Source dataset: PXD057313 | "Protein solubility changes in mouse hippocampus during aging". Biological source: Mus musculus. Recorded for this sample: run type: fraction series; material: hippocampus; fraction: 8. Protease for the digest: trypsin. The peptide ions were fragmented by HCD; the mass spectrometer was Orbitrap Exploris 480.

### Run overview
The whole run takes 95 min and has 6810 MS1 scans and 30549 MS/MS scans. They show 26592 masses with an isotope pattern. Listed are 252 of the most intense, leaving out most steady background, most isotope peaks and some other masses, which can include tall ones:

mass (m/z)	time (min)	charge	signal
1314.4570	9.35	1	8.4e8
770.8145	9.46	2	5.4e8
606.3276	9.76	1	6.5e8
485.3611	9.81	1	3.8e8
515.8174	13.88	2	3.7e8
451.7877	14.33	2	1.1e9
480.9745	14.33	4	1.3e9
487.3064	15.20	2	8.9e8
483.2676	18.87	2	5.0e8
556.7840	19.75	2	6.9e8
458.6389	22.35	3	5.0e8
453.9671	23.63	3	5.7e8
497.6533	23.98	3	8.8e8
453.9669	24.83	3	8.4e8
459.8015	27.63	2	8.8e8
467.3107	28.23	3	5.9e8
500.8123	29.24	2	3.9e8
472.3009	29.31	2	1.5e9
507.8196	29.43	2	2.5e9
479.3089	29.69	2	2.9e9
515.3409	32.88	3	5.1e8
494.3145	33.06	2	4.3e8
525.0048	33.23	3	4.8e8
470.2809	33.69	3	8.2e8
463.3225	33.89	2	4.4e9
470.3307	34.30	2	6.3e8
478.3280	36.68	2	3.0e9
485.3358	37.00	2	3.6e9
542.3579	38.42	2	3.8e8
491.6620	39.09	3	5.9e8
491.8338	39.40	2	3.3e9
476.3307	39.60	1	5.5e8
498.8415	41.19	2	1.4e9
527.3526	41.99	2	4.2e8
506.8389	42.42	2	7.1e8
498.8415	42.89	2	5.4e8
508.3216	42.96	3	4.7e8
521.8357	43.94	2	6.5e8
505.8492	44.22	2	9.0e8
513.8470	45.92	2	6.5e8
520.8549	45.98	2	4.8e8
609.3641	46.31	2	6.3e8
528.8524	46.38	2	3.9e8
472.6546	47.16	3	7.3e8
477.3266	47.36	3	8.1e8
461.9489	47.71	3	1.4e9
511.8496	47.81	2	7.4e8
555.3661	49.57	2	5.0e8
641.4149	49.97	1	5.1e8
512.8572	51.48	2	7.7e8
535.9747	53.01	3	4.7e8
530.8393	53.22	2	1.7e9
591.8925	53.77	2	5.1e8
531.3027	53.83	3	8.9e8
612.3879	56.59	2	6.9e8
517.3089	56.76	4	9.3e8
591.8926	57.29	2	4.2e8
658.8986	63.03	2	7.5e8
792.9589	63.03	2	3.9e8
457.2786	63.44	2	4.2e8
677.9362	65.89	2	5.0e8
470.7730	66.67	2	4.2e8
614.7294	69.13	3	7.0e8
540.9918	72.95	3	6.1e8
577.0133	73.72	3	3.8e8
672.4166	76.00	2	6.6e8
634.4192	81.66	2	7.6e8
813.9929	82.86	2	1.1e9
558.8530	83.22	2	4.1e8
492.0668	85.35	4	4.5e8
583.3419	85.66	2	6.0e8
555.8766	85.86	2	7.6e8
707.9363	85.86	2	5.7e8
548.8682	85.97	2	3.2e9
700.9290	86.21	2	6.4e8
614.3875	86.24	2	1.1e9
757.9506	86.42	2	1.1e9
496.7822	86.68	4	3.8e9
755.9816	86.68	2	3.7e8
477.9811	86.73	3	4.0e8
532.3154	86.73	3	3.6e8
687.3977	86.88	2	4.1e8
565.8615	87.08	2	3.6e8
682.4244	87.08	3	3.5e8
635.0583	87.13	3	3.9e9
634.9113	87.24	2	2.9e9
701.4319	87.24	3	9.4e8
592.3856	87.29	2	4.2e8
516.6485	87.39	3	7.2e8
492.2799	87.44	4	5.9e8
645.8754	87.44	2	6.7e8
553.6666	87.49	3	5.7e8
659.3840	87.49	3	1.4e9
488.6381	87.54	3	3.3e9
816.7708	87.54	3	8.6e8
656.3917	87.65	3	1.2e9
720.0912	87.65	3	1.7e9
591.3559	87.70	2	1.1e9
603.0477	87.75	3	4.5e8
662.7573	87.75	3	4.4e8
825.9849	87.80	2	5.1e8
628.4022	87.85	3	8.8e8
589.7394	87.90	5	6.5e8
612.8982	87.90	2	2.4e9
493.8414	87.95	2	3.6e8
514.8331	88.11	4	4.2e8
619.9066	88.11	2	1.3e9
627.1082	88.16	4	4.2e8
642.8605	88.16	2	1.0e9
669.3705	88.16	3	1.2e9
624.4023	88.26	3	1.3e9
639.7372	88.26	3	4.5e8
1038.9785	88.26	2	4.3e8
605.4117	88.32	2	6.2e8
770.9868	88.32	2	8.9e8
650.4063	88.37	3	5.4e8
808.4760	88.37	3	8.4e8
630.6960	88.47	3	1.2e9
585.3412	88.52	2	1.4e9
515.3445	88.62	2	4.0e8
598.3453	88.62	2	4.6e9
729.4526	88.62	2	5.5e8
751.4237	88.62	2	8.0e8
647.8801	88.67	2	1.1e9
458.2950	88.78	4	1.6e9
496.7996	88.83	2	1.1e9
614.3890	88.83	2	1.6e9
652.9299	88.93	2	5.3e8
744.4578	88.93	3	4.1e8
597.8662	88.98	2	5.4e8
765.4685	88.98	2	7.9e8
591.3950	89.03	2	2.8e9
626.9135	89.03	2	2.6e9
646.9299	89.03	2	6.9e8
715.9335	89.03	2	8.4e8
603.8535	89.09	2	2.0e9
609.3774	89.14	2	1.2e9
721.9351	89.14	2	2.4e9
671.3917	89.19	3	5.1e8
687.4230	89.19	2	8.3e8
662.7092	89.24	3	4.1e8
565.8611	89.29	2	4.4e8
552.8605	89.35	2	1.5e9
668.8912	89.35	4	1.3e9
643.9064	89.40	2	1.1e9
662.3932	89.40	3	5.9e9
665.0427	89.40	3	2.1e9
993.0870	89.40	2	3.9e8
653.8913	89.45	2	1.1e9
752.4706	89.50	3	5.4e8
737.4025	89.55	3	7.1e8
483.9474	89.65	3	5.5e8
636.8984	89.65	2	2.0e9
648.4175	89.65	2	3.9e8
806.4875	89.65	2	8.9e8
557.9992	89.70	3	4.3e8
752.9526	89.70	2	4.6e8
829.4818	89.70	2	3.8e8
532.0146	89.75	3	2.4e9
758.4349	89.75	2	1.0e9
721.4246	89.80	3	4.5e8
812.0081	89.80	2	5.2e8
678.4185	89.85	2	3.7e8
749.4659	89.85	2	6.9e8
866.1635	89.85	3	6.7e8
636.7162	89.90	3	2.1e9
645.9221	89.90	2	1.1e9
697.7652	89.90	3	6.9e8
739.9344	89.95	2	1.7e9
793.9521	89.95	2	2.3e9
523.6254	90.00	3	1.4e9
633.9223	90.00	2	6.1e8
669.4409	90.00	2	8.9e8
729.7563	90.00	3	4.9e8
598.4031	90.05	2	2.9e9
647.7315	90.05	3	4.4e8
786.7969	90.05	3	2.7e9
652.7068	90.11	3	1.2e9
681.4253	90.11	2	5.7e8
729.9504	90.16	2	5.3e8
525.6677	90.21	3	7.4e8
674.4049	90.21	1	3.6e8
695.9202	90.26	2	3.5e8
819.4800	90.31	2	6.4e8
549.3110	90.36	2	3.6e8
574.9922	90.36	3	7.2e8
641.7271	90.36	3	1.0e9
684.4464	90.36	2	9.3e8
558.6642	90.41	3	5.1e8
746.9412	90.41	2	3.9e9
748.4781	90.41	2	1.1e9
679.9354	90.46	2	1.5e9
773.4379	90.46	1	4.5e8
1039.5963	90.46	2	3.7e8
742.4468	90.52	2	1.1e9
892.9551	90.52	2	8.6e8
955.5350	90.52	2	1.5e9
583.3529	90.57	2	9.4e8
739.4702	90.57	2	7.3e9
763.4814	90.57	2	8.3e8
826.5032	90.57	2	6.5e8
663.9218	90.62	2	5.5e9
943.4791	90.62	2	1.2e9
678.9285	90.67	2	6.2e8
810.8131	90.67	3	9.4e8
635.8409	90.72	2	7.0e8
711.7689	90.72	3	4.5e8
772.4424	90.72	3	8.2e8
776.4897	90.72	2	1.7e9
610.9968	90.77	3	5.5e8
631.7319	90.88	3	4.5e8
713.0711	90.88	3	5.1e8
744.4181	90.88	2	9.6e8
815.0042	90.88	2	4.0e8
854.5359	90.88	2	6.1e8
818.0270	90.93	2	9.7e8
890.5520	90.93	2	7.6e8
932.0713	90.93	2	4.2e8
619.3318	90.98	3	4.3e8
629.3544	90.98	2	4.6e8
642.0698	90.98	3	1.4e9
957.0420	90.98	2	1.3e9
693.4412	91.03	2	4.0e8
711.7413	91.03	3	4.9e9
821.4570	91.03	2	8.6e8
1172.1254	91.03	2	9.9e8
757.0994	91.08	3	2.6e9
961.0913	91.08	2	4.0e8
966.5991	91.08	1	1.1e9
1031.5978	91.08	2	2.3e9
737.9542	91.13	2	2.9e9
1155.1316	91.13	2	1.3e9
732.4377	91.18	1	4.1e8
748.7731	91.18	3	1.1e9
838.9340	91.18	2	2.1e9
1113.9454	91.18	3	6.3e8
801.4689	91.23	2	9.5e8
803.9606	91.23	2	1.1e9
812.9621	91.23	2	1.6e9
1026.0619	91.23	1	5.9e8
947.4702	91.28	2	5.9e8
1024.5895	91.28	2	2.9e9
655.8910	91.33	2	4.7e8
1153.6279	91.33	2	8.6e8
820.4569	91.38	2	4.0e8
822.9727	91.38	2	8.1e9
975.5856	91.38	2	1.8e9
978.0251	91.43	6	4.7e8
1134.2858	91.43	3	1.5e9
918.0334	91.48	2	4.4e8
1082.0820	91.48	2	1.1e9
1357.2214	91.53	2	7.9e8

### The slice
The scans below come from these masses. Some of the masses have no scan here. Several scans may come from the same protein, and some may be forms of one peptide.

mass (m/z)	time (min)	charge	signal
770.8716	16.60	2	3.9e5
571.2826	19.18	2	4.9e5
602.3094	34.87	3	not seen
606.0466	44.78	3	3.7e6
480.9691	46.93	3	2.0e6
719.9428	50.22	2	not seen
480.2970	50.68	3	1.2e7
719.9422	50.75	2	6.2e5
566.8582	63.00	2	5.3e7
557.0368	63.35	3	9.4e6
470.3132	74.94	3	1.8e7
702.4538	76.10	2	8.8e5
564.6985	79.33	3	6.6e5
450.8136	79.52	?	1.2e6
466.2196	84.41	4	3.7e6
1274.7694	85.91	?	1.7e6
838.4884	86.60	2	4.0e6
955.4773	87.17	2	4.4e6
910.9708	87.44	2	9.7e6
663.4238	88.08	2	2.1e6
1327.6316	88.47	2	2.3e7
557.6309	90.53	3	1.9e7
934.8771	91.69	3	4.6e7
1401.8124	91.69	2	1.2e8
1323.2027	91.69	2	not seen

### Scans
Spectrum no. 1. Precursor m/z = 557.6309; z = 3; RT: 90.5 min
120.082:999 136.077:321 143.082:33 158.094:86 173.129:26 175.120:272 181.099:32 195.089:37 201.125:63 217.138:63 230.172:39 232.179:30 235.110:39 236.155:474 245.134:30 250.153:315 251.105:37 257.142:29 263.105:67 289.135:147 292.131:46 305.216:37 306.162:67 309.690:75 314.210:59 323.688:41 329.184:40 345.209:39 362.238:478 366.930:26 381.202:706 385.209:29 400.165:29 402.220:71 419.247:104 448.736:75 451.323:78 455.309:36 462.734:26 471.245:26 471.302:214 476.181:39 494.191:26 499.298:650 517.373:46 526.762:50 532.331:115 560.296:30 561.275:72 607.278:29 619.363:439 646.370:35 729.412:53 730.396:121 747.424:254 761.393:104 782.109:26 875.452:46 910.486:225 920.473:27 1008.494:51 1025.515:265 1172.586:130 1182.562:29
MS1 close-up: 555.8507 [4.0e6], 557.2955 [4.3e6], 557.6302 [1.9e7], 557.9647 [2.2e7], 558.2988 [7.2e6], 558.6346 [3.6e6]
Assigned peaks:
- 175.120: y_1+ +R
- 306.162: y_2+ +M
- 419.247: y_3+ +L
- 532.331: y_4+ +L
- 619.363: y_5+ +S
- 747.424: y_6+ +Q
- 910.486: y_7+ +Y
- 1025.515: y_8+ +D
- 1172.586: y_9+ +F
- 362.238: b_1+ +(tmtpro)-G
- 499.298: b_2+ +H
- 250.153: b_2++
- 646.370: b_3+ +F
- 323.688: b_3++
- 761.393: b_4+ +D
- 381.202: b_4++
- 462.734: b_5++ +Y
- 526.762: b_6++ +Q
- 158.094: y_1-NH3+
- 289.135: y_2-NH3+
- 402.220: y_3-NH3+
- 729.412: y_6-H2O+
- 730.396: y_6-NH3+
- 1008.494: y_8-NH3+
- 561.275: b_7-H2O++
- 471.302: a_2+
- 173.129: int(SL-CO)
- 201.125: int(SL)
- 217.138: int(LM-CO)
- 235.110: int(FD-CO)
- 245.134: int(LM)
- 263.105: int(FD)
- 292.131: int(YQ)
- 314.210: int(SLL)
- 329.184: int(QSL)
- 400.165: int(HFD)
- 494.191: int(DYQS)
- 120.082: immonium F
- 136.077: immonium Y
- 305.216: intact tag
Potential peptides:
* (tmtpro)-GHFDYQSLLMR (secure)
From: Ubiquitin-conjugating enzyme E2 Z (Ube2z, Q3UE37)

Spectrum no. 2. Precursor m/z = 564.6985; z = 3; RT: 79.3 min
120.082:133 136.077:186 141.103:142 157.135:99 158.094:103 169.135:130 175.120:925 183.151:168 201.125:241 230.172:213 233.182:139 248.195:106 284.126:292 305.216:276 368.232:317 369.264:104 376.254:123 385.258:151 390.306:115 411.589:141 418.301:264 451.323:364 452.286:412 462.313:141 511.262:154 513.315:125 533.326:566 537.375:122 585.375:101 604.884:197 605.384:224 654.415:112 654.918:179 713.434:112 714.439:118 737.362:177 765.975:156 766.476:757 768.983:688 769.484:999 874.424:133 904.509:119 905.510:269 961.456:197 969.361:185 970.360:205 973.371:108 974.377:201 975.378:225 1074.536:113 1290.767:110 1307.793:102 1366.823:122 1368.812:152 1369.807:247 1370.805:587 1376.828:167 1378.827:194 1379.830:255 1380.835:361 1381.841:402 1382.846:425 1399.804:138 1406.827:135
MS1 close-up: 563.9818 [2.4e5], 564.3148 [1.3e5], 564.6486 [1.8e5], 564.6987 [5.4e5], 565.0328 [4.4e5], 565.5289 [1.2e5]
Assigned peaks:
- 175.120: y_1+ +R
- 385.258: y_3+ +PI
- 585.375: y_5+ +TV
- 713.434: y_6+ +Q
- 418.301: b_1+ +(tmtpro)-I
- 604.884: b_5++
- 654.415: b_6++ +V
- 158.094: y_1-NH3+
- 368.232: y_3-NH3+
- 390.306: a_1+
- 305.216: intact tag
- 605.384: b_5++ M+1
- 654.918: b_6++ M+1
Potential peptides:
* (tmtpro)-IK(tmtpro)EQTVPIR (secure)
From: Serine/threonine-protein kinase SMG1 (Smg1, Q8BKX6)

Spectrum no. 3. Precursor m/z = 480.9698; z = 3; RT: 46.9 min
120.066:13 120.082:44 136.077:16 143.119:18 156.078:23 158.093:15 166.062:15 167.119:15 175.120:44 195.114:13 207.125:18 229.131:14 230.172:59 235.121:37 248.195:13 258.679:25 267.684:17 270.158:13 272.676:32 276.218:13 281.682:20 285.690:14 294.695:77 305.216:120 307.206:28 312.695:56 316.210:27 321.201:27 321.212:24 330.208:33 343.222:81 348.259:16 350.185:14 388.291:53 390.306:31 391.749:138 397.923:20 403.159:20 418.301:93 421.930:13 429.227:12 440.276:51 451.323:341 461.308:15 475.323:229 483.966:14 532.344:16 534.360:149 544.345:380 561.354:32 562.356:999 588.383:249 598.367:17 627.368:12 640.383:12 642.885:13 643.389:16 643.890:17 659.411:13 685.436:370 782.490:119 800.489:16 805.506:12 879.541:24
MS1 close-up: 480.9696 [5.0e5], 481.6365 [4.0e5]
Assigned peaks:
- 451.323: y_1+ +K(tmtpro)
- 588.383: y_2+ +H
- 294.695: y_2++
- 685.436: y_3+ +P
- 343.222: y_3++
- 782.490: y_4+ +P
- 391.749: y_4++
- 879.541: y_5+ +P
- 440.276: y_5++
- 418.301: b_1+ +(tmtpro)-L
- 475.323: b_2+ +G
- 562.356: b_3+ +S
- 659.411: b_4+ +P
- 544.345: b_3-H2O+
- 390.306: a_1+
- 534.360: a_3+
- 167.119: int(PP-CO)
- 195.114: int(PP)
- 207.125: int(PH-CO)
- 235.121: int(PH)
- 429.227: int(PPPH)
- 305.216: intact tag
Potential peptides:
* (tmtpro)-LGSPPPHK(tmtpro) (secure)
From: Switch-associated protein 70 (Swap70, Q6A028)

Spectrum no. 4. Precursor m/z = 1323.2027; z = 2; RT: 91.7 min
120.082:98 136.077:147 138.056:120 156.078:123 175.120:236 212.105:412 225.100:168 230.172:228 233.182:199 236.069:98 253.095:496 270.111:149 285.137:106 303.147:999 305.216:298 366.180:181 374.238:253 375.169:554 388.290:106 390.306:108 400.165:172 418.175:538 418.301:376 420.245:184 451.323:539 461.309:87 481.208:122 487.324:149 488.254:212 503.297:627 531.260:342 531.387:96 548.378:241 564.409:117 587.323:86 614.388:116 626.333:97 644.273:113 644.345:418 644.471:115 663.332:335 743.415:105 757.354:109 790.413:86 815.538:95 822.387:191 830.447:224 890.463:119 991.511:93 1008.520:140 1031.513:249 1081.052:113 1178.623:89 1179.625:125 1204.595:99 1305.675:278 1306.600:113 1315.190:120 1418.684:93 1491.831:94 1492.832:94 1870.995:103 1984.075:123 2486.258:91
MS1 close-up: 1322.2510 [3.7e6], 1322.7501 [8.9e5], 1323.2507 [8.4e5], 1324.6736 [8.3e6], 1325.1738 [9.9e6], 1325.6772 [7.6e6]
Assigned peaks:
- 175.120: y_1+ +R
- 503.297: y_5+
- 790.413: y_8+ +ATD
- 1008.520: y_10+ +FA
- 1178.623: y_12+ +AV
- 1491.831: y_15+ +SLL
- 420.245: b_1+ +(tmtpro)-D
- 663.332: b_3+ +QD
- 890.463: b_5+ +LN
- 991.511: b_6+ +T
- 120.082: immonium F
- 136.077: immonium Y
- 305.216: intact tag
- 1179.625: y_12+ M+1
- 1492.832: y_15+ M+1
Potential peptides:
* (tmtpro)-DQDLNTYSLLAVFAATDGGITR (probable)
From: Voltage-dependent calcium channel subunit alpha-2/delta-2 (Cacna2d2, Q6PHS9)

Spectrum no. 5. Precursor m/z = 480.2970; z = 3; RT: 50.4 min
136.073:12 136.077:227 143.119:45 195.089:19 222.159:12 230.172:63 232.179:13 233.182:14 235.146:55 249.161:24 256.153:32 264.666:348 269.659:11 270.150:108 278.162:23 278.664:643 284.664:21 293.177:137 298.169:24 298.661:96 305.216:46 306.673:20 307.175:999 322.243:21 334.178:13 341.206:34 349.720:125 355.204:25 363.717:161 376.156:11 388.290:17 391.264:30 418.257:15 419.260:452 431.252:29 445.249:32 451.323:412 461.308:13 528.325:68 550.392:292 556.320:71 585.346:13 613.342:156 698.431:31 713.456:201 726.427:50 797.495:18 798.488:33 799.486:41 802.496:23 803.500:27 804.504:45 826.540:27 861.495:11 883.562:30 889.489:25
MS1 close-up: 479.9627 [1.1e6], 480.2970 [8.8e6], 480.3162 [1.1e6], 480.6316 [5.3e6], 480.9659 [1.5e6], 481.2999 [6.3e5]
Assigned peaks:
- 451.323: y_1+ +K(tmtpro)
- 550.392: y_2+ +V
- 713.456: y_3+ +Y
- 826.540: y_4+ +L
- 883.562: y_5+ +G
- 419.260: b_1+ +(tmtpro)-N
- 556.320: b_2+ +H
- 278.664: b_2++
- 613.342: b_3+ +G
- 307.175: b_3++
- 726.427: b_4+ +L
- 363.717: b_4++
- 889.489: b_5+ +Y
- 445.249: b_5++
- 269.659: b_2-H2O++
- 270.150: b_2-NH3++
- 298.169: b_3-H2O++
- 298.661: b_3-NH3++
- 355.204: b_4-NH3++
- 391.264: a_1+
- 528.325: a_2+
- 585.346: a_3+
- 698.431: a_4+
- 861.495: a_5+
- 195.089: int(HG)
- 334.178: int(GLY)
- 136.077: immonium Y
- 305.216: intact tag
Potential peptides:
* (tmtpro)-NHGLYVK(tmtpro) (secure)
From: Neutral alpha-glucosidase AB (Ganab, Q8BHN3)

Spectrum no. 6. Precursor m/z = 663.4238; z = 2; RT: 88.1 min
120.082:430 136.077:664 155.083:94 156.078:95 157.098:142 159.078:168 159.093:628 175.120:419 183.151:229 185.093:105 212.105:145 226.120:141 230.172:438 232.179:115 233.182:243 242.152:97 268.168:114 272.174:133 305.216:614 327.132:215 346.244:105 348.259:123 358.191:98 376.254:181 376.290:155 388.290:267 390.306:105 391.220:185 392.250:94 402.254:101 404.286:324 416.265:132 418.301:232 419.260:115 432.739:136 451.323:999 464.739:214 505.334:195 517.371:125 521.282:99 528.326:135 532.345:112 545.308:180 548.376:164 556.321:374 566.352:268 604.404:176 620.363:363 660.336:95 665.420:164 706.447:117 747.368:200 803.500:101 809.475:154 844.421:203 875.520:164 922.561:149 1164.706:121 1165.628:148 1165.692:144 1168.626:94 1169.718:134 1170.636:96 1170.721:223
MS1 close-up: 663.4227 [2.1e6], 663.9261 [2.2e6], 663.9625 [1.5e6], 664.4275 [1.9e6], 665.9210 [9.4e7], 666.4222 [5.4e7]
Assigned peaks:
- 451.323: y_1+ +K(tmtpro)
- 566.352: y_2+ +D
- 665.420: y_3+ +V
- 809.475: y_5+ +SG
- 922.561: y_6+ +L
- 404.286: b_1+ +(tmtpro)-V
- 517.371: b_2+ +L
- 604.404: b_3+ +S
- 875.520: b_6+ +GVD
- 376.290: a_1+
- 305.216: intact tag
Potential peptides:
* (tmtpro)-VLSGVDK(tmtpro) (secure)
From: Elongation factor-like GTPase 1 (Efl1, Q8C0D5)

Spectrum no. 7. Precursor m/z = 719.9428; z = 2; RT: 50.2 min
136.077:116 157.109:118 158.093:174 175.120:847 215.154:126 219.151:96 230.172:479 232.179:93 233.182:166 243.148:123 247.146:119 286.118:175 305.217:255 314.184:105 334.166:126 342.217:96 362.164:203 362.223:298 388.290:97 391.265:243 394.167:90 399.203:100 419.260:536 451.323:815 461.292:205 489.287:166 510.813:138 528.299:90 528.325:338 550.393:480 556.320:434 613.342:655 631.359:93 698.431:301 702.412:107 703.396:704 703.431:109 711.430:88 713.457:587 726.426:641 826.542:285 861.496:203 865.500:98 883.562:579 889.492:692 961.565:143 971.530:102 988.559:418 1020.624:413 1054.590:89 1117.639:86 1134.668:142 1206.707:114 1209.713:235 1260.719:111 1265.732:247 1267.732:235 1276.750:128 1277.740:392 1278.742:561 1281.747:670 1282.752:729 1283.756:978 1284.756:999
The same neutral mass as scan 5, in a different charge state and at about the same time. Shared peaks include that scan's b_3+, b_4+, b_5+, y_1+, y_2+, y_3+, y_4+ and y_5+.
Assigned peaks:
- 451.323: y_1+ +K(tmtpro)
- 550.393: y_2+ +V
- 713.457: y_3+ +Y
- 826.542: y_4+ +L
- 883.562: y_5+ +G
- 1020.624: y_6+ +H
- 510.813: y_6++
- 419.260: b_1+ +(tmtpro)-N
- 556.320: b_2+ +H
- 613.342: b_3+ +G
- 726.426: b_4+ +L
- 889.492: b_5+ +Y
- 988.559: b_6+ +V
- 971.530: b_6-NH3+
- 391.265: a_1+
- 528.325: a_2+
- 698.431: a_4+
- 861.496: a_5+
- 711.430: p-NH3++
- 136.077: immonium Y
- 305.217: intact tag
Potential peptides:
* (tmtpro)-NHGLYVK(tmtpro) (secure)
From: Neutral alpha-glucosidase AB (Ganab, Q8BHN3)

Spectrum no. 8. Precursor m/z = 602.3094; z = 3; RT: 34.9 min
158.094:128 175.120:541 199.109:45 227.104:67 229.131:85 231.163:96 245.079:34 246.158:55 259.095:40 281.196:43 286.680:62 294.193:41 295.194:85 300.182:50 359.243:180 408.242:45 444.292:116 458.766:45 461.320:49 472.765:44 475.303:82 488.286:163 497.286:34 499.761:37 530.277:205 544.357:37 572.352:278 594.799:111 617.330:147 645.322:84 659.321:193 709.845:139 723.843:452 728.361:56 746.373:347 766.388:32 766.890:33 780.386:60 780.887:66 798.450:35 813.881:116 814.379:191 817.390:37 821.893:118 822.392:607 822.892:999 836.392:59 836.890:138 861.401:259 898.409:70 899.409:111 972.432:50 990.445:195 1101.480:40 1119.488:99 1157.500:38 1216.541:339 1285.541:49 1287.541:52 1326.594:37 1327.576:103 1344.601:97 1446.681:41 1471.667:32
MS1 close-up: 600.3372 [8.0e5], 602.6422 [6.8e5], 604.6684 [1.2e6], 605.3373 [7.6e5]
Assigned peaks:
- 175.120: y_1+ +R
- 246.158: y_2+ +A
- 359.243: y_3+ +L
- 488.286: y_4+ +E
- 617.330: y_5+ +E
- 746.373: y_6+ +E
- 861.401: y_7+ +D
- 990.445: y_8+ +E
- 1119.488: y_9+ +E
- 1216.541: y_10+ +P
- 1344.601: y_11+ +Q
- 461.320: b_1+ +(tmtpro)-R
- 231.163: b_1++
- 295.194: b_2++ +Q
- 408.242: b_4++ +PE
- 472.765: b_5++ +E
- 530.277: b_6++ +D
- 594.799: b_7++ +E
- 659.321: b_8++ +E
- 1446.681: b_9+ +E
- 723.843: b_9++
- 780.386: b_10++ +L
- 158.094: y_1-NH3+
- 229.131: y_2-NH3+
- 728.361: y_6-H2O+
- 972.432: y_8-H2O+
- 1101.480: y_9-H2O+
- 1326.594: y_11-H2O+
- 1327.576: y_11-NH3+
- 572.352: b_2-NH3+
- 286.680: b_2-NH3++
- 798.450: b_4-NH3+
- 199.109: int(PE-CO)
- 227.104: int(PE)
- 245.079: int(ED)
- 259.095: int(EE)
- 780.887: b_10++ M+1
Potential peptides:
* (tmtpro)-RQPEEDEEELAR (secure)
From: AP-3 complex subunit delta-1 (Ap3d1, O54774)

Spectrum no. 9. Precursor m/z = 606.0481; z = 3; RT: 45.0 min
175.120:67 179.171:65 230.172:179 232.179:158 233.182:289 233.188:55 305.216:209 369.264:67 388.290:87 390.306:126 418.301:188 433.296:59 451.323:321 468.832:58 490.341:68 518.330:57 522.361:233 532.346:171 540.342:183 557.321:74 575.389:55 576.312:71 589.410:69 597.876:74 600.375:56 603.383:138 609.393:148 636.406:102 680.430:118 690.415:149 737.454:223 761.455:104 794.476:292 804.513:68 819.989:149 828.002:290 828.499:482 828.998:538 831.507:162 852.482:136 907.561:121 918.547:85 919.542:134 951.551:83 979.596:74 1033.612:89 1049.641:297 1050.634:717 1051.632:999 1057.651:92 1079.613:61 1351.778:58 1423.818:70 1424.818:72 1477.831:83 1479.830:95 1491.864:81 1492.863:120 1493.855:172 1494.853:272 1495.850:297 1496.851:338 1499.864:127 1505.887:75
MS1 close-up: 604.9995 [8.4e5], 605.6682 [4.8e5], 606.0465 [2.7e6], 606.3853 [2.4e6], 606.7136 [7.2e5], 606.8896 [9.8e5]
Assigned peaks:
- 451.323: y_1+ +K(tmtpro)
- 522.361: y_2+ +A
- 636.406: y_3+ +N
- 737.454: y_4+ +T
- 852.482: y_5+ +D
- 951.551: y_6+ +V
- 1079.613: y_7+ +Q
- 369.264: b_1++ +(tmtpro)-K(tmtpro)
- 433.296: b_2++ +Q
- 540.342: b_4++ +VD
- 600.375: p-NH3+++
- 305.216: intact tag
Potential peptides:
* (tmtpro)-K(tmtpro)QVDTNAK(tmtpro) (probable)
From: Signal-induced proliferation-associated 1-like protein 3 (Sipa1l3, G3X9J0)

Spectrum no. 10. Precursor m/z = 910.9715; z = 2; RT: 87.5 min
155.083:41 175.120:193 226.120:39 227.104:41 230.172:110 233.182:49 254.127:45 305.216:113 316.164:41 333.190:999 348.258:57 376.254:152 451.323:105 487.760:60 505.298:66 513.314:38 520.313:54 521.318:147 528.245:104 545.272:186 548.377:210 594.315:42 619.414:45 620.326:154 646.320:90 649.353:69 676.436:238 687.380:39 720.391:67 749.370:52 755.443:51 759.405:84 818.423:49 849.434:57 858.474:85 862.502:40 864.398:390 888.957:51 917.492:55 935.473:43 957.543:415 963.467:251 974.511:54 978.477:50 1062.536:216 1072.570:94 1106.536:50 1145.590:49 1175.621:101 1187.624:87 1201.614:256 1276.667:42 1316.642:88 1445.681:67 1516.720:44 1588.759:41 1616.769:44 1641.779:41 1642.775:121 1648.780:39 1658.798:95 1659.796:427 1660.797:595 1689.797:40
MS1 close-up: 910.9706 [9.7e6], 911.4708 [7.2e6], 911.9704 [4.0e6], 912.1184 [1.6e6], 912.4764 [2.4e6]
Assigned peaks:
- 175.120: y_1+ +R
- 333.190: y_3+ +GT
- 545.272: y_5+ +PD
- 646.320: y_6+ +T
- 759.405: y_7+ +L
- 858.474: y_8+ +V
- 957.543: y_9+ +V
- 1072.570: y_10+ +D
- 1201.614: y_11+ +E
- 1316.642: y_12+ +D
- 1445.681: y_13+ +E
- 376.254: b_1+ +(tmtpro)-A
- 505.298: b_2+ +E
- 620.326: b_3+ +D
- 749.370: b_4+ +E
- 864.398: b_5+ +D
- 963.467: b_6+ +V
- 1062.536: b_7+ +V
- 1175.621: b_8+ +L
- 1276.667: b_9+ +T
- 316.164: y_3-NH3+
- 528.245: y_5-NH3+
- 348.258: a_1+
- 935.473: a_6+
- 305.216: intact tag
Potential peptides:
* (tmtpro)-AEDEDVVLTPDGTR (secure)
From: Partitioning defective 3 homolog (Pard3, Q99NH2)

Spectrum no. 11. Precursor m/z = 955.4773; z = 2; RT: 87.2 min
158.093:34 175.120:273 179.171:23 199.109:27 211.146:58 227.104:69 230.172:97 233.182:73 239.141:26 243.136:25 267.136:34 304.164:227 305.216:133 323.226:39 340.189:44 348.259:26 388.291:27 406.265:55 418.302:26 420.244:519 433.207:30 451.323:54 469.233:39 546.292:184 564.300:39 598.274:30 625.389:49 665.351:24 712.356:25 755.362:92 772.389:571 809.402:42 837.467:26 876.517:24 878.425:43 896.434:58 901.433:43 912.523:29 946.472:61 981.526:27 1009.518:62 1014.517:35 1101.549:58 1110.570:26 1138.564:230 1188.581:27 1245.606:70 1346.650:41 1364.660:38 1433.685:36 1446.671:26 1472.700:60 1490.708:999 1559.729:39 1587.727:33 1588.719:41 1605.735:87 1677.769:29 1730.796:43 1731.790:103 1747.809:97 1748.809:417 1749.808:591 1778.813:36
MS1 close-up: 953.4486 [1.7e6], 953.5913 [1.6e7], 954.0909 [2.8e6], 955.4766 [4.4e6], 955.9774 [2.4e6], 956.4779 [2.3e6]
Assigned peaks:
- 175.120: y_1+ +R
- 304.164: y_2+ +E
- 433.207: y_3+ +E
- 546.292: y_4+ +L
- 772.389: y_6+ +PE
- 901.433: y_7+ +E
- 1014.517: y_8+ +L
- 1101.549: y_9+ +S
- 1188.581: y_10+ +S
- 1245.606: y_11+ +G
- 1346.650: y_12+ +T
- 1433.685: y_13+ +S
- 1490.708: y_14+ +G
- 420.244: b_1+ +(tmtpro)-D
- 564.300: b_3+ +GS
- 665.351: b_4+ +T
- 809.402: b_6+ +GS
- 896.434: b_7+ +S
- 1009.518: b_8+ +L
- 1138.564: b_9+ +E
- 1364.660: b_11+ +PE
- 158.093: y_1-NH3+
- 755.362: y_6-NH3+
- 1472.700: y_14-H2O+
- 878.425: b_7-H2O+
- 981.526: a_8+
- 1110.570: a_9+
- 946.472: p-H2O++
- 199.109: int(EP-CO)
- 227.104: int(EP)
- 243.136: int(LE)
- 340.189: int(LEP)
- 469.233: int(LEPE)
- 598.274: int(PELEE)
- 305.216: intact tag
Potential peptides:
* (tmtpro)-DGSTGSSLEPELEER (secure)
From: Rho GTPase-activating protein 39 (Arhgap39, P59281)

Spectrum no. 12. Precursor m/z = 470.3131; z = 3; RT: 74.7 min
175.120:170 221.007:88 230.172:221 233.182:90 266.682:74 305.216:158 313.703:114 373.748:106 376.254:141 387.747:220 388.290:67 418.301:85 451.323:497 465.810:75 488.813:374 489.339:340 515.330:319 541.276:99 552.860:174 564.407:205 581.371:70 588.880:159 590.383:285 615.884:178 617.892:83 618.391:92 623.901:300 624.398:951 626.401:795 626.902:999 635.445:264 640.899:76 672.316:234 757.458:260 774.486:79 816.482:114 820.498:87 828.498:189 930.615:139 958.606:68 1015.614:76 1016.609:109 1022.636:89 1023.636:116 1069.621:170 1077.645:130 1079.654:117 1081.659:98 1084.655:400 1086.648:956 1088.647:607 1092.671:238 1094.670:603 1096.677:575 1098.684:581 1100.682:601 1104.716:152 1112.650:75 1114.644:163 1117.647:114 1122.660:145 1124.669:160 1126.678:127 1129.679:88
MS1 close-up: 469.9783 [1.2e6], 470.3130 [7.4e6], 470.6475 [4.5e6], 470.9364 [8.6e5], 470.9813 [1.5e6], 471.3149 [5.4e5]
Assigned peaks:
- 451.323: y_1+ +K(tmtpro)
- 564.407: y_2+ +L
- 635.445: y_3+ +A
- 376.254: b_1+ +(tmtpro)-A
- 266.682: b_2++ +R
- 774.486: b_4+ +LE
- 387.747: b_4++
- 958.606: b_6+ +AL
- 515.330: b_2-NH3+
- 757.458: b_4-NH3+
- 828.498: b_5-NH3+
- 930.615: a_6+
- 305.216: intact tag
Potential peptides:
* (tmtpro)-ARLEALK(tmtpro) (probable)
From: Aspartate aminotransferase, cytoplasmic (Got1, P05201)

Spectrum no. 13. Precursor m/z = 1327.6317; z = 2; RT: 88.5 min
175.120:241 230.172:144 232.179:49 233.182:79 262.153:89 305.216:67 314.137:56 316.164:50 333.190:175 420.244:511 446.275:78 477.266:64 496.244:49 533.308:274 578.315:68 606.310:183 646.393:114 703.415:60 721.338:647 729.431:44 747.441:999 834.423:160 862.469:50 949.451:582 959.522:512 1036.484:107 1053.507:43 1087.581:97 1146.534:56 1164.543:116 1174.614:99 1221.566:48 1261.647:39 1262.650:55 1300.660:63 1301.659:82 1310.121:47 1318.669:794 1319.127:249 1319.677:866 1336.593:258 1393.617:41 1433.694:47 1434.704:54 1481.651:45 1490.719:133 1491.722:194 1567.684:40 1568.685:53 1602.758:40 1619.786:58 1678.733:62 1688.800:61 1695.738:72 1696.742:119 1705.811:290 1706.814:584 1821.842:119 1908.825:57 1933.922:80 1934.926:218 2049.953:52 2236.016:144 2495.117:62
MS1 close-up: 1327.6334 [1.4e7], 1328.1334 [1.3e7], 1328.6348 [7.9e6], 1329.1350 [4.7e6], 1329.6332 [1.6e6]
Assigned peaks:
- 175.120: y_1+ +R
- 262.153: y_2+ +S
- 333.190: y_3+ +A
- 446.275: y_4+ +I
- 533.308: y_5+ +S
- 646.393: y_6+ +I
- 747.441: y_7+ +T
- 862.469: y_8+ +D
- 959.522: y_9+ +P
- 1087.581: y_10+ +Q
- 1174.614: y_11+ +S
- 1261.647: y_12+ +S
- 1318.669: y_13+ +G
- 1433.694: y_14+ +D
- 1490.719: y_15+ +G
- 1705.811: y_17+ +SQ
- 1933.922: y_19+ +LD
- 420.244: b_1+ +(tmtpro)-D
- 477.266: b_2+ +G
- 606.310: b_3+ +E
- 721.338: b_4+ +D
- 834.423: b_5+ +L
- 949.451: b_6+ +D
- 1036.484: b_7+ +S
- 1164.543: b_8+ +Q
- 1221.566: b_9+ +G
- 1336.593: b_10+ +D
- 1393.617: b_11+ +G
- 1567.684: b_13+ +SS
- 1695.738: b_14+ +Q
- 316.164: y_3-NH3+
- 729.431: y_7-H2O+
- 1300.660: y_13-H2O+
- 1146.534: b_8-H2O+
- 578.315: a_3+
- 1319.127: p-NH3++
- 314.137: int(PDT)
- 305.216: intact tag
- 1262.650: y_12+ M+1
- 1301.659: y_13-H2O+ M+1
- 1319.677: y_13+ M+1
- 1434.704: y_14+ M+1
- 1491.722: y_15+ M+1
- 1568.685: b_13+ M+1
- 1696.742: b_14+ M+1
- 1706.814: y_17+ M+1
Potential peptides:
* (tmtpro)-DGEDLDSQGDGSSQPDTISIASR (secure)
From: Triple functional domain protein (Trio, Q0KL02)

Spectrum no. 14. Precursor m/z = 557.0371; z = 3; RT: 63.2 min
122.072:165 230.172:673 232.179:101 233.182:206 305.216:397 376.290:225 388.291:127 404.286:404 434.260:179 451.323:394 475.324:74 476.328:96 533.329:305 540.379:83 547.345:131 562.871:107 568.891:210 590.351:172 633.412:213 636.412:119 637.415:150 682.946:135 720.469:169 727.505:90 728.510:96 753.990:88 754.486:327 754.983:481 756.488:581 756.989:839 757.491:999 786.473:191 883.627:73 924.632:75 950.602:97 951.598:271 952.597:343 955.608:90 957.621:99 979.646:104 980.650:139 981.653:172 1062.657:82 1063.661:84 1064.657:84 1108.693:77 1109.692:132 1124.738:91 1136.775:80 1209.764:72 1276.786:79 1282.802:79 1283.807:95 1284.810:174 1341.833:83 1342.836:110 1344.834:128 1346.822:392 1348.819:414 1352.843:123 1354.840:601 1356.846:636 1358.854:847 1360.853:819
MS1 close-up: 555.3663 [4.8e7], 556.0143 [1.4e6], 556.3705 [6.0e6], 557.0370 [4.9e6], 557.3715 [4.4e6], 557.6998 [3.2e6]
Assigned peaks:
- 451.323: y_1+ +K(tmtpro)
- 883.627: y_2+ +K(tmtpro)
- 540.379: y_4++ +PV
- 1136.775: y_5+ +G
- 568.891: y_5++
- 633.412: y_6++ +E
- 404.286: b_1+ +(tmtpro)-V
- 533.329: b_2+ +E
- 590.351: b_3+ +G
- 786.473: b_5+ +PV
- 376.290: a_1+
- 305.216: intact tag
Potential peptides:
* (tmtpro)-VEGPVK(tmtpro)K(tmtpro) (secure)
From: Pyridoxine-5'-phosphate oxidase (Pnpo, Q91XF0)

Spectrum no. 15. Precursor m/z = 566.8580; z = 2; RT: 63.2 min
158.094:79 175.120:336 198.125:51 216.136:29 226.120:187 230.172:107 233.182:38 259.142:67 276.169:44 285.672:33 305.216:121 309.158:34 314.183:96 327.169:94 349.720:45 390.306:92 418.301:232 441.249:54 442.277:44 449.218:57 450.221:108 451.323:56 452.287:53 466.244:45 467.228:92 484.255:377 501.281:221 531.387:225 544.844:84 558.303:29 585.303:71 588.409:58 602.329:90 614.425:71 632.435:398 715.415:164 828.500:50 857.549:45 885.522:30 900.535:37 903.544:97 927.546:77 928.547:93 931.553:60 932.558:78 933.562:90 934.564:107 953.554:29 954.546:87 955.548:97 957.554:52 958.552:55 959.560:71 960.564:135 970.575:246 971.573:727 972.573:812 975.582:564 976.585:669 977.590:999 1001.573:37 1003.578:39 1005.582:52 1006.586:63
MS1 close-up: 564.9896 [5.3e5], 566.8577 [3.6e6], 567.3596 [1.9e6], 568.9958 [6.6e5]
Assigned peaks:
- 175.120: y_1+ +R
- 276.169: y_2+ +T
- 501.281: y_4+ +PQ
- 602.329: y_5+ +T
- 715.415: y_6+ +L
- 418.301: b_1+ +(tmtpro)-L
- 531.387: b_2+ +L
- 632.435: b_3+ +T
- 857.549: b_5+ +PQ
- 158.094: y_1-NH3+
- 259.142: y_2-NH3+
- 484.255: y_4-NH3+
- 585.303: y_5-NH3+
- 614.425: b_3-H2O+
- 390.306: a_1+
- 309.158: int(TPQ-H2O)
- 327.169: int(TPQ)
- 305.216: intact tag
Potential peptides:
* (tmtpro)-LLTPQTR (secure)
From: Protocadherin 1 (Pcdh1, F7BJK1)

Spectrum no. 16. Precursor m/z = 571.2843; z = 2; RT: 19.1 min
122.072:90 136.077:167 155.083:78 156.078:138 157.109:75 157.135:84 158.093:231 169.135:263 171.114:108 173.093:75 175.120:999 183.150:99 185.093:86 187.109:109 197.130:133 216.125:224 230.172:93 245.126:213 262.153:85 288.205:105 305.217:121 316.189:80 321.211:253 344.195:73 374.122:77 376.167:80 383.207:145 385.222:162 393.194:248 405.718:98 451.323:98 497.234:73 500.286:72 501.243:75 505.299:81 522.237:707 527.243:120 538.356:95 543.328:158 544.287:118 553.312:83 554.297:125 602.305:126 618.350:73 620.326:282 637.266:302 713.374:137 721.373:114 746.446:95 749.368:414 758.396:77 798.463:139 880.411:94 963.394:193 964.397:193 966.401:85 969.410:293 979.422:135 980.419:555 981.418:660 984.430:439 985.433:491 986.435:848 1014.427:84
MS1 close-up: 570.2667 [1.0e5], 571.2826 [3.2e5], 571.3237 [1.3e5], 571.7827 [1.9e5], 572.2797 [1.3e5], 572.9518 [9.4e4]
Assigned peaks:
- 175.120: y_1+ +R
- 262.153: y_2+ +S
- 393.194: y_3+ +M
- 522.237: y_4+ +E
- 637.266: y_5+ +D
- 505.299: b_2+ +(tmtpro)-AE
- 620.326: b_3+ +D
- 749.368: b_4+ +E
- 880.411: b_5+ +M
- 157.109: y_1-H2O+
- 158.093: y_1-NH3+
- 245.126: y_2-NH3+
- 376.167: y_3-NH3+
- 721.373: a_4+
- 374.122: int(EDE)
- 305.217: intact tag
Potential peptides:
* (tmtpro)-AEDEMSR (secure)
From: Phosphatidylinositol 3,4,5-trisphosphate 3-phosphatase and dual-specificity protein phosphatase PTEN (Pten, Q3UUN5)

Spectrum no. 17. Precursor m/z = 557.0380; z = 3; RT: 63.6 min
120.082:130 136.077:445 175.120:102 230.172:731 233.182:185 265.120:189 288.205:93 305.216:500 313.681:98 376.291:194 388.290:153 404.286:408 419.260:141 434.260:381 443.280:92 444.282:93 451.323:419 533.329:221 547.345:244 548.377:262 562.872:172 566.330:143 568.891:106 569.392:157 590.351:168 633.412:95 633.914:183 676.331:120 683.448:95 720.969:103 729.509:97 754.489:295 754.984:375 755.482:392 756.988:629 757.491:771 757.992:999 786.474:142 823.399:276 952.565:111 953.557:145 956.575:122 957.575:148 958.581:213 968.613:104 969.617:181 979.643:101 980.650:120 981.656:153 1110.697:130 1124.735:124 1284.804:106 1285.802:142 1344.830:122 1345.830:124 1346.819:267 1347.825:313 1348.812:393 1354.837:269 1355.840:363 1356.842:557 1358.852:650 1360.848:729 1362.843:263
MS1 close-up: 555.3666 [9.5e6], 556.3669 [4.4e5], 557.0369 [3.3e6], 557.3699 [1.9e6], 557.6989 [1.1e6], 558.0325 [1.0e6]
The same precursor as scan 14 and at about the same time. Recurring here: scan 14's b_1+, b_2+, b_3+, b_5+, y_1+, y_5++ and y_6++.
Assigned peaks:
- 451.323: y_1+ +K(tmtpro)
- 568.891: y_5++
- 633.412: y_6++ +E
- 404.286: b_1+ +(tmtpro)-V
- 533.329: b_2+ +E
- 590.351: b_3+ +G
- 786.474: b_5+ +PV
- 376.291: a_1+
- 305.216: intact tag
Potential peptides:
* (tmtpro)-VEGPVK(tmtpro)K(tmtpro) (probable)
From: Pyridoxine-5'-phosphate oxidase (Pnpo, Q91XF0)

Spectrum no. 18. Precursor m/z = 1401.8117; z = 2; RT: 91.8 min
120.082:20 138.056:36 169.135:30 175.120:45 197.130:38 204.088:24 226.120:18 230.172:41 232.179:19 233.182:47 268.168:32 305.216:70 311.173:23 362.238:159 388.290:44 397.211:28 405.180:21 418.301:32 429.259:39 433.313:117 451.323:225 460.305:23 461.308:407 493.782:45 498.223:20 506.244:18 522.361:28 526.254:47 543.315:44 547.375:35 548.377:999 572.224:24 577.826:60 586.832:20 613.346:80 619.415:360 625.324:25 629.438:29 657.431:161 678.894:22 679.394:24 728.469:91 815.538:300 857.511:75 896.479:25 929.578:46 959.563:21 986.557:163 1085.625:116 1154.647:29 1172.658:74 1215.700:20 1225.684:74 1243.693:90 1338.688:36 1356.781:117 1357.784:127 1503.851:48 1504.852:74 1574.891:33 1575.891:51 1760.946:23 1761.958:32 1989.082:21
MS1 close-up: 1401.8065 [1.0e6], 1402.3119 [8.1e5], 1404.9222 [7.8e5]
Assigned peaks:
- 451.323: y_1+ +K(tmtpro)
- 548.377: y_2+ +P
- 619.415: y_3+ +A
- 815.538: y_5+ +PV
- 929.578: y_6+ +N
- 362.238: b_1+ +(tmtpro)-G
- 461.308: b_2+ +V
- 657.431: b_4+ +PV
- 728.469: b_5+ +A
- 857.511: b_6+ +E
- 986.557: b_7+ +E
- 1085.625: b_8+ +V
- 1172.658: b_9+ +S
- 1243.693: b_10+ +A
- 1356.781: b_11+ +L
- 1503.851: b_12+ +F
- 1574.891: b_13+ +A
- 1760.946: b_15+ +GE
- 1154.647: b_9-H2O+
- 1225.684: b_10-H2O+
- 433.313: a_2+
- 629.438: a_4+
- 1215.700: a_10+
- 169.135: int(VP-CO)
- 197.130: int(VP)
- 268.168: int(PVA)
- 311.173: int(NPV)
- 397.211: int(PVAE)
- 405.180: int(FAGE)
- 526.254: int(PVAEE)
- 625.324: int(PVAEEV)
- 120.082: immonium F
- 305.216: intact tag
- 1357.784: b_11+ M+1
- 1504.852: b_12+ M+1
- 1575.891: b_13+ M+1
- 1761.958: b_15+ M+1
Potential peptides:
* (tmtpro)-GVPVAEEVSALFAGELNPVAPK(tmtpro) (secure)
From: AP-3 complex subunit delta-1 (Ap3d1, O54774)

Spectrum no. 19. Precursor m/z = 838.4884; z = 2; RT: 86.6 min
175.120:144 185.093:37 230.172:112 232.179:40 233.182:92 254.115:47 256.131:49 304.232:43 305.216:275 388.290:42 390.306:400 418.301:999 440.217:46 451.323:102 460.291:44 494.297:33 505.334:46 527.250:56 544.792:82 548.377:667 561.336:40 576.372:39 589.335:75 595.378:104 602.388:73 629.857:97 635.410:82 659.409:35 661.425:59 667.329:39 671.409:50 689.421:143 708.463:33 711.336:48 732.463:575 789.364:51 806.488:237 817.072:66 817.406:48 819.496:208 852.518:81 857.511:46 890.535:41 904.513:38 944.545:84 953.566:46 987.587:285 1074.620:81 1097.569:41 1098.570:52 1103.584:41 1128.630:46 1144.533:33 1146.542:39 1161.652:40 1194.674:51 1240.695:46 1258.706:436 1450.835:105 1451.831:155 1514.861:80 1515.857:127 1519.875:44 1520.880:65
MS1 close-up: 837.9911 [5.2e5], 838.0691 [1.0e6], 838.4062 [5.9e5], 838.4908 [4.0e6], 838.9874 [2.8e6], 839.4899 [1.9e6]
Assigned peaks:
- 451.323: y_1+ +K(tmtpro)
- 595.378: y_3+ +GS
- 708.463: y_4+ +I
- 852.518: y_6+ +GS
- 953.566: y_7+ +T
- 418.301: b_1+ +(tmtpro)-L
- 505.334: b_2+ +S
- 576.372: b_3+ +A
- 1194.674: y_10-CH4SO+
- 659.409: b_4-CH4SO+
- 904.513: b_7-CH4SO+
- 390.306: a_1+
- 548.377: a_3+
- 806.488: p-CH4SO++
- 305.216: intact tag
Potential peptides:
* (tmtpro)-LSAM(ox)TGSIGSK(tmtpro) (secure)
From: Signal-induced proliferation-associated 1-like protein 3 (Sipa1l3, G3X9J0)
Probably co-isolated: (tmtpro)-LPSSPASPSPK(tmtpro), charge 2, m/z 838.51; its peaks: b_3+ 602.388, y_3+ 635.410, b_4+ 689.421, y_4+ 732.463, y_5+ 819.496, b_6+ 857.511, y_6+ 890.535, b_7+ 944.545, y_7+ 987.587, y_8+ 1074.620, b_9+ 1128.630, y_9+ 1161.652, y_10+ 1258.706

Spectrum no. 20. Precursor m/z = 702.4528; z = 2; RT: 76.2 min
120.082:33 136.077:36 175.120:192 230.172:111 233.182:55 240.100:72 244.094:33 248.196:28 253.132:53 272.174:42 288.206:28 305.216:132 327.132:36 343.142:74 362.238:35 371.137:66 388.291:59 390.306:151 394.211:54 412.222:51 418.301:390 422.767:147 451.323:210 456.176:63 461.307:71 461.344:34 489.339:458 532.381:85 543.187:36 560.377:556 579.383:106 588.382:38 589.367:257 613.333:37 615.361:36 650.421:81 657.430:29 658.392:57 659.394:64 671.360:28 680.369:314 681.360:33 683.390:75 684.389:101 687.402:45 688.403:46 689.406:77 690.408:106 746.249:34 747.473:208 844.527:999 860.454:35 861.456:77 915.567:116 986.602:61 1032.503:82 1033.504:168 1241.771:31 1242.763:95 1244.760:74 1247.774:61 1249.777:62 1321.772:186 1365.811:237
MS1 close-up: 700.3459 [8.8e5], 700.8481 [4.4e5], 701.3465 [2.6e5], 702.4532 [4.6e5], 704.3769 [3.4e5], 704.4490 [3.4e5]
Assigned peaks:
- 451.323: y_1+ +K(tmtpro)
- 579.383: y_2+ +Q
- 650.421: y_3+ +A
- 747.473: y_4+ +P
- 844.527: y_5+ +P
- 422.767: y_5++
- 915.567: y_6+ +A
- 986.602: y_7+ +A
- 418.301: b_1+ +(tmtpro)-L
- 489.339: b_2+ +A
- 560.377: b_3+ +A
- 657.430: b_4+ +P
- 390.306: a_1+
- 461.344: a_2+
- 532.381: a_3+
- 394.211: int(PPAQ)
- 305.216: intact tag
Potential peptides:
* (tmtpro)-LAAPPAQK(tmtpro) (secure)
From: DNA polymerase delta subunit 3 (Pold3, Q9EQ28)

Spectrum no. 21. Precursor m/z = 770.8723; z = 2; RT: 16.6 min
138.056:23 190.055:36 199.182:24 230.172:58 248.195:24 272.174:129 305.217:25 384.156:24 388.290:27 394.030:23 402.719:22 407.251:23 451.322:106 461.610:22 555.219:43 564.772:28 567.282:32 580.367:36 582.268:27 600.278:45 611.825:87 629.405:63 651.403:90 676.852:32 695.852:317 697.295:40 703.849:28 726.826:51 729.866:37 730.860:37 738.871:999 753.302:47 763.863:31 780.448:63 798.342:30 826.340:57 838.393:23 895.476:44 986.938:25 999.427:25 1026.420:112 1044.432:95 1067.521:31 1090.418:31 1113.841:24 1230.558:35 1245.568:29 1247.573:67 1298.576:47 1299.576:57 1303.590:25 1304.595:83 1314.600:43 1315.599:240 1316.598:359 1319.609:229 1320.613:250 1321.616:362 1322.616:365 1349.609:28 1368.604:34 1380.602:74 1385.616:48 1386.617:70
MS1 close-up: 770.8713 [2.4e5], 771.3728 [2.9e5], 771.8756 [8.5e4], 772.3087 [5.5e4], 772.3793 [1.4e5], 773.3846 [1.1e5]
Assigned peaks:
- 451.322: y_1+ +K(tmtpro)
- 580.367: y_2+ +E
- 651.403: y_3+ +A
- 780.448: y_4+ +E
- 895.476: y_5+ +D
- 611.825: y_8++ +GNR
- 190.055: b_1+ +(ac)-M(ox)
- 1090.418: b_9+
- 582.268: b_5-CH4SO+
- 697.295: b_6-CH4SO+
- 826.340: b_7-CH4SO+
- 1026.420: b_9-CH4SO+
- 738.871: p-CH4SO++
- 305.217: intact tag
Potential peptides:
* (ac)-M(ox)EGNRDEAEK(tmtpro) (probable)
From: DnaJ homolog subfamily B member 14 (Dnajb14, Q149L6)

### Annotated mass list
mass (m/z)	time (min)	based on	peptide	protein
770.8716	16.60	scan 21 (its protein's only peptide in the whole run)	(ac)-M(ox)EGNRDEAEK(tmtpro)	Dnajb14 (rests on one peptide)
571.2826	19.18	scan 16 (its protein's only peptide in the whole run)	(tmtpro)-AEDEMSR	Pten (rests on one peptide)
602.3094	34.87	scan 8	(tmtpro)-RQPEEDEEELAR	Ap3d1
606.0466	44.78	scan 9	(tmtpro)-K(tmtpro)QVDTNAK(tmtpro)	Sipa1l3
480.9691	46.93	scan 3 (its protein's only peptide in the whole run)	(tmtpro)-LGSPPPHK(tmtpro)	Swap70 (rests on one peptide)
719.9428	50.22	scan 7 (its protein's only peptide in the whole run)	(tmtpro)-NHGLYVK(tmtpro)	Ganab (rests on one peptide)
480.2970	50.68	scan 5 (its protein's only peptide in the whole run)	(tmtpro)-NHGLYVK(tmtpro)	Ganab (rests on one peptide)
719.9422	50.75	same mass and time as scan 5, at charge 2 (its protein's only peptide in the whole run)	(tmtpro)-NHGLYVK(tmtpro)	Ganab (rests on one peptide)
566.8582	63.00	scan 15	(tmtpro)-LLTPQTR	Pcdh1
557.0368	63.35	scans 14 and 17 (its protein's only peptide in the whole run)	(tmtpro)-VEGPVK(tmtpro)K(tmtpro)	Pnpo (rests on one peptide)
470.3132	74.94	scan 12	(tmtpro)-ARLEALK(tmtpro)	Got1
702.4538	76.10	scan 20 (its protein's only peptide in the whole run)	(tmtpro)-LAAPPAQK(tmtpro)	Pold3 (rests on one peptide)
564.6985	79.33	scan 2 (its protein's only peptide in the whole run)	(tmtpro)-IK(tmtpro)EQTVPIR	Smg1 (rests on one peptide)
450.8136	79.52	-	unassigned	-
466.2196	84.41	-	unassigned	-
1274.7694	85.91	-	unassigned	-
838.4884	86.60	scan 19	(tmtpro)-LSAM(ox)TGSIGSK(tmtpro)	Sipa1l3
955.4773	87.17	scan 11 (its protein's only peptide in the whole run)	(tmtpro)-DGSTGSSLEPELEER	Arhgap39 (rests on one peptide)
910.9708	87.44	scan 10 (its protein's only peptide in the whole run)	(tmtpro)-AEDEDVVLTPDGTR	Pard3 (rests on one peptide)
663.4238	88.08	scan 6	(tmtpro)-VLSGVDK(tmtpro)	Efl1
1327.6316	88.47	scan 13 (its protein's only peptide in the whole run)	(tmtpro)-DGEDLDSQGDGSSQPDTISIASR	Trio (rests on one peptide)
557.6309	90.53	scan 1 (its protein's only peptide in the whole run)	(tmtpro)-GHFDYQSLLMR	Ube2z (rests on one peptide)
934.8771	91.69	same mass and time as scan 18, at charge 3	(tmtpro)-GVPVAEEVSALFAGELNPVAPK(tmtpro)	Ap3d1
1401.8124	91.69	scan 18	(tmtpro)-GVPVAEEVSALFAGELNPVAPK(tmtpro)	Ap3d1
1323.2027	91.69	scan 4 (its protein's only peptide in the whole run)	(tmtpro)-DQDLNTYSLLAVFAATDGGITR	Cacna2d2 (rests on one peptide)

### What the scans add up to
- Scans 8 and 18: 2 peptides of AP-3 complex subunit delta-1 (Ap3d1, O54774). These scans cover residues 589-610 and 656-667 of its 1199 residues.
- Scans 9 and 19: 2 peptides of Signal-induced proliferation-associated 1-like protein 3 (Sipa1l3, G3X9J0). These scans cover residues 1226-1236 and 1471-1478 of its 1776 residues.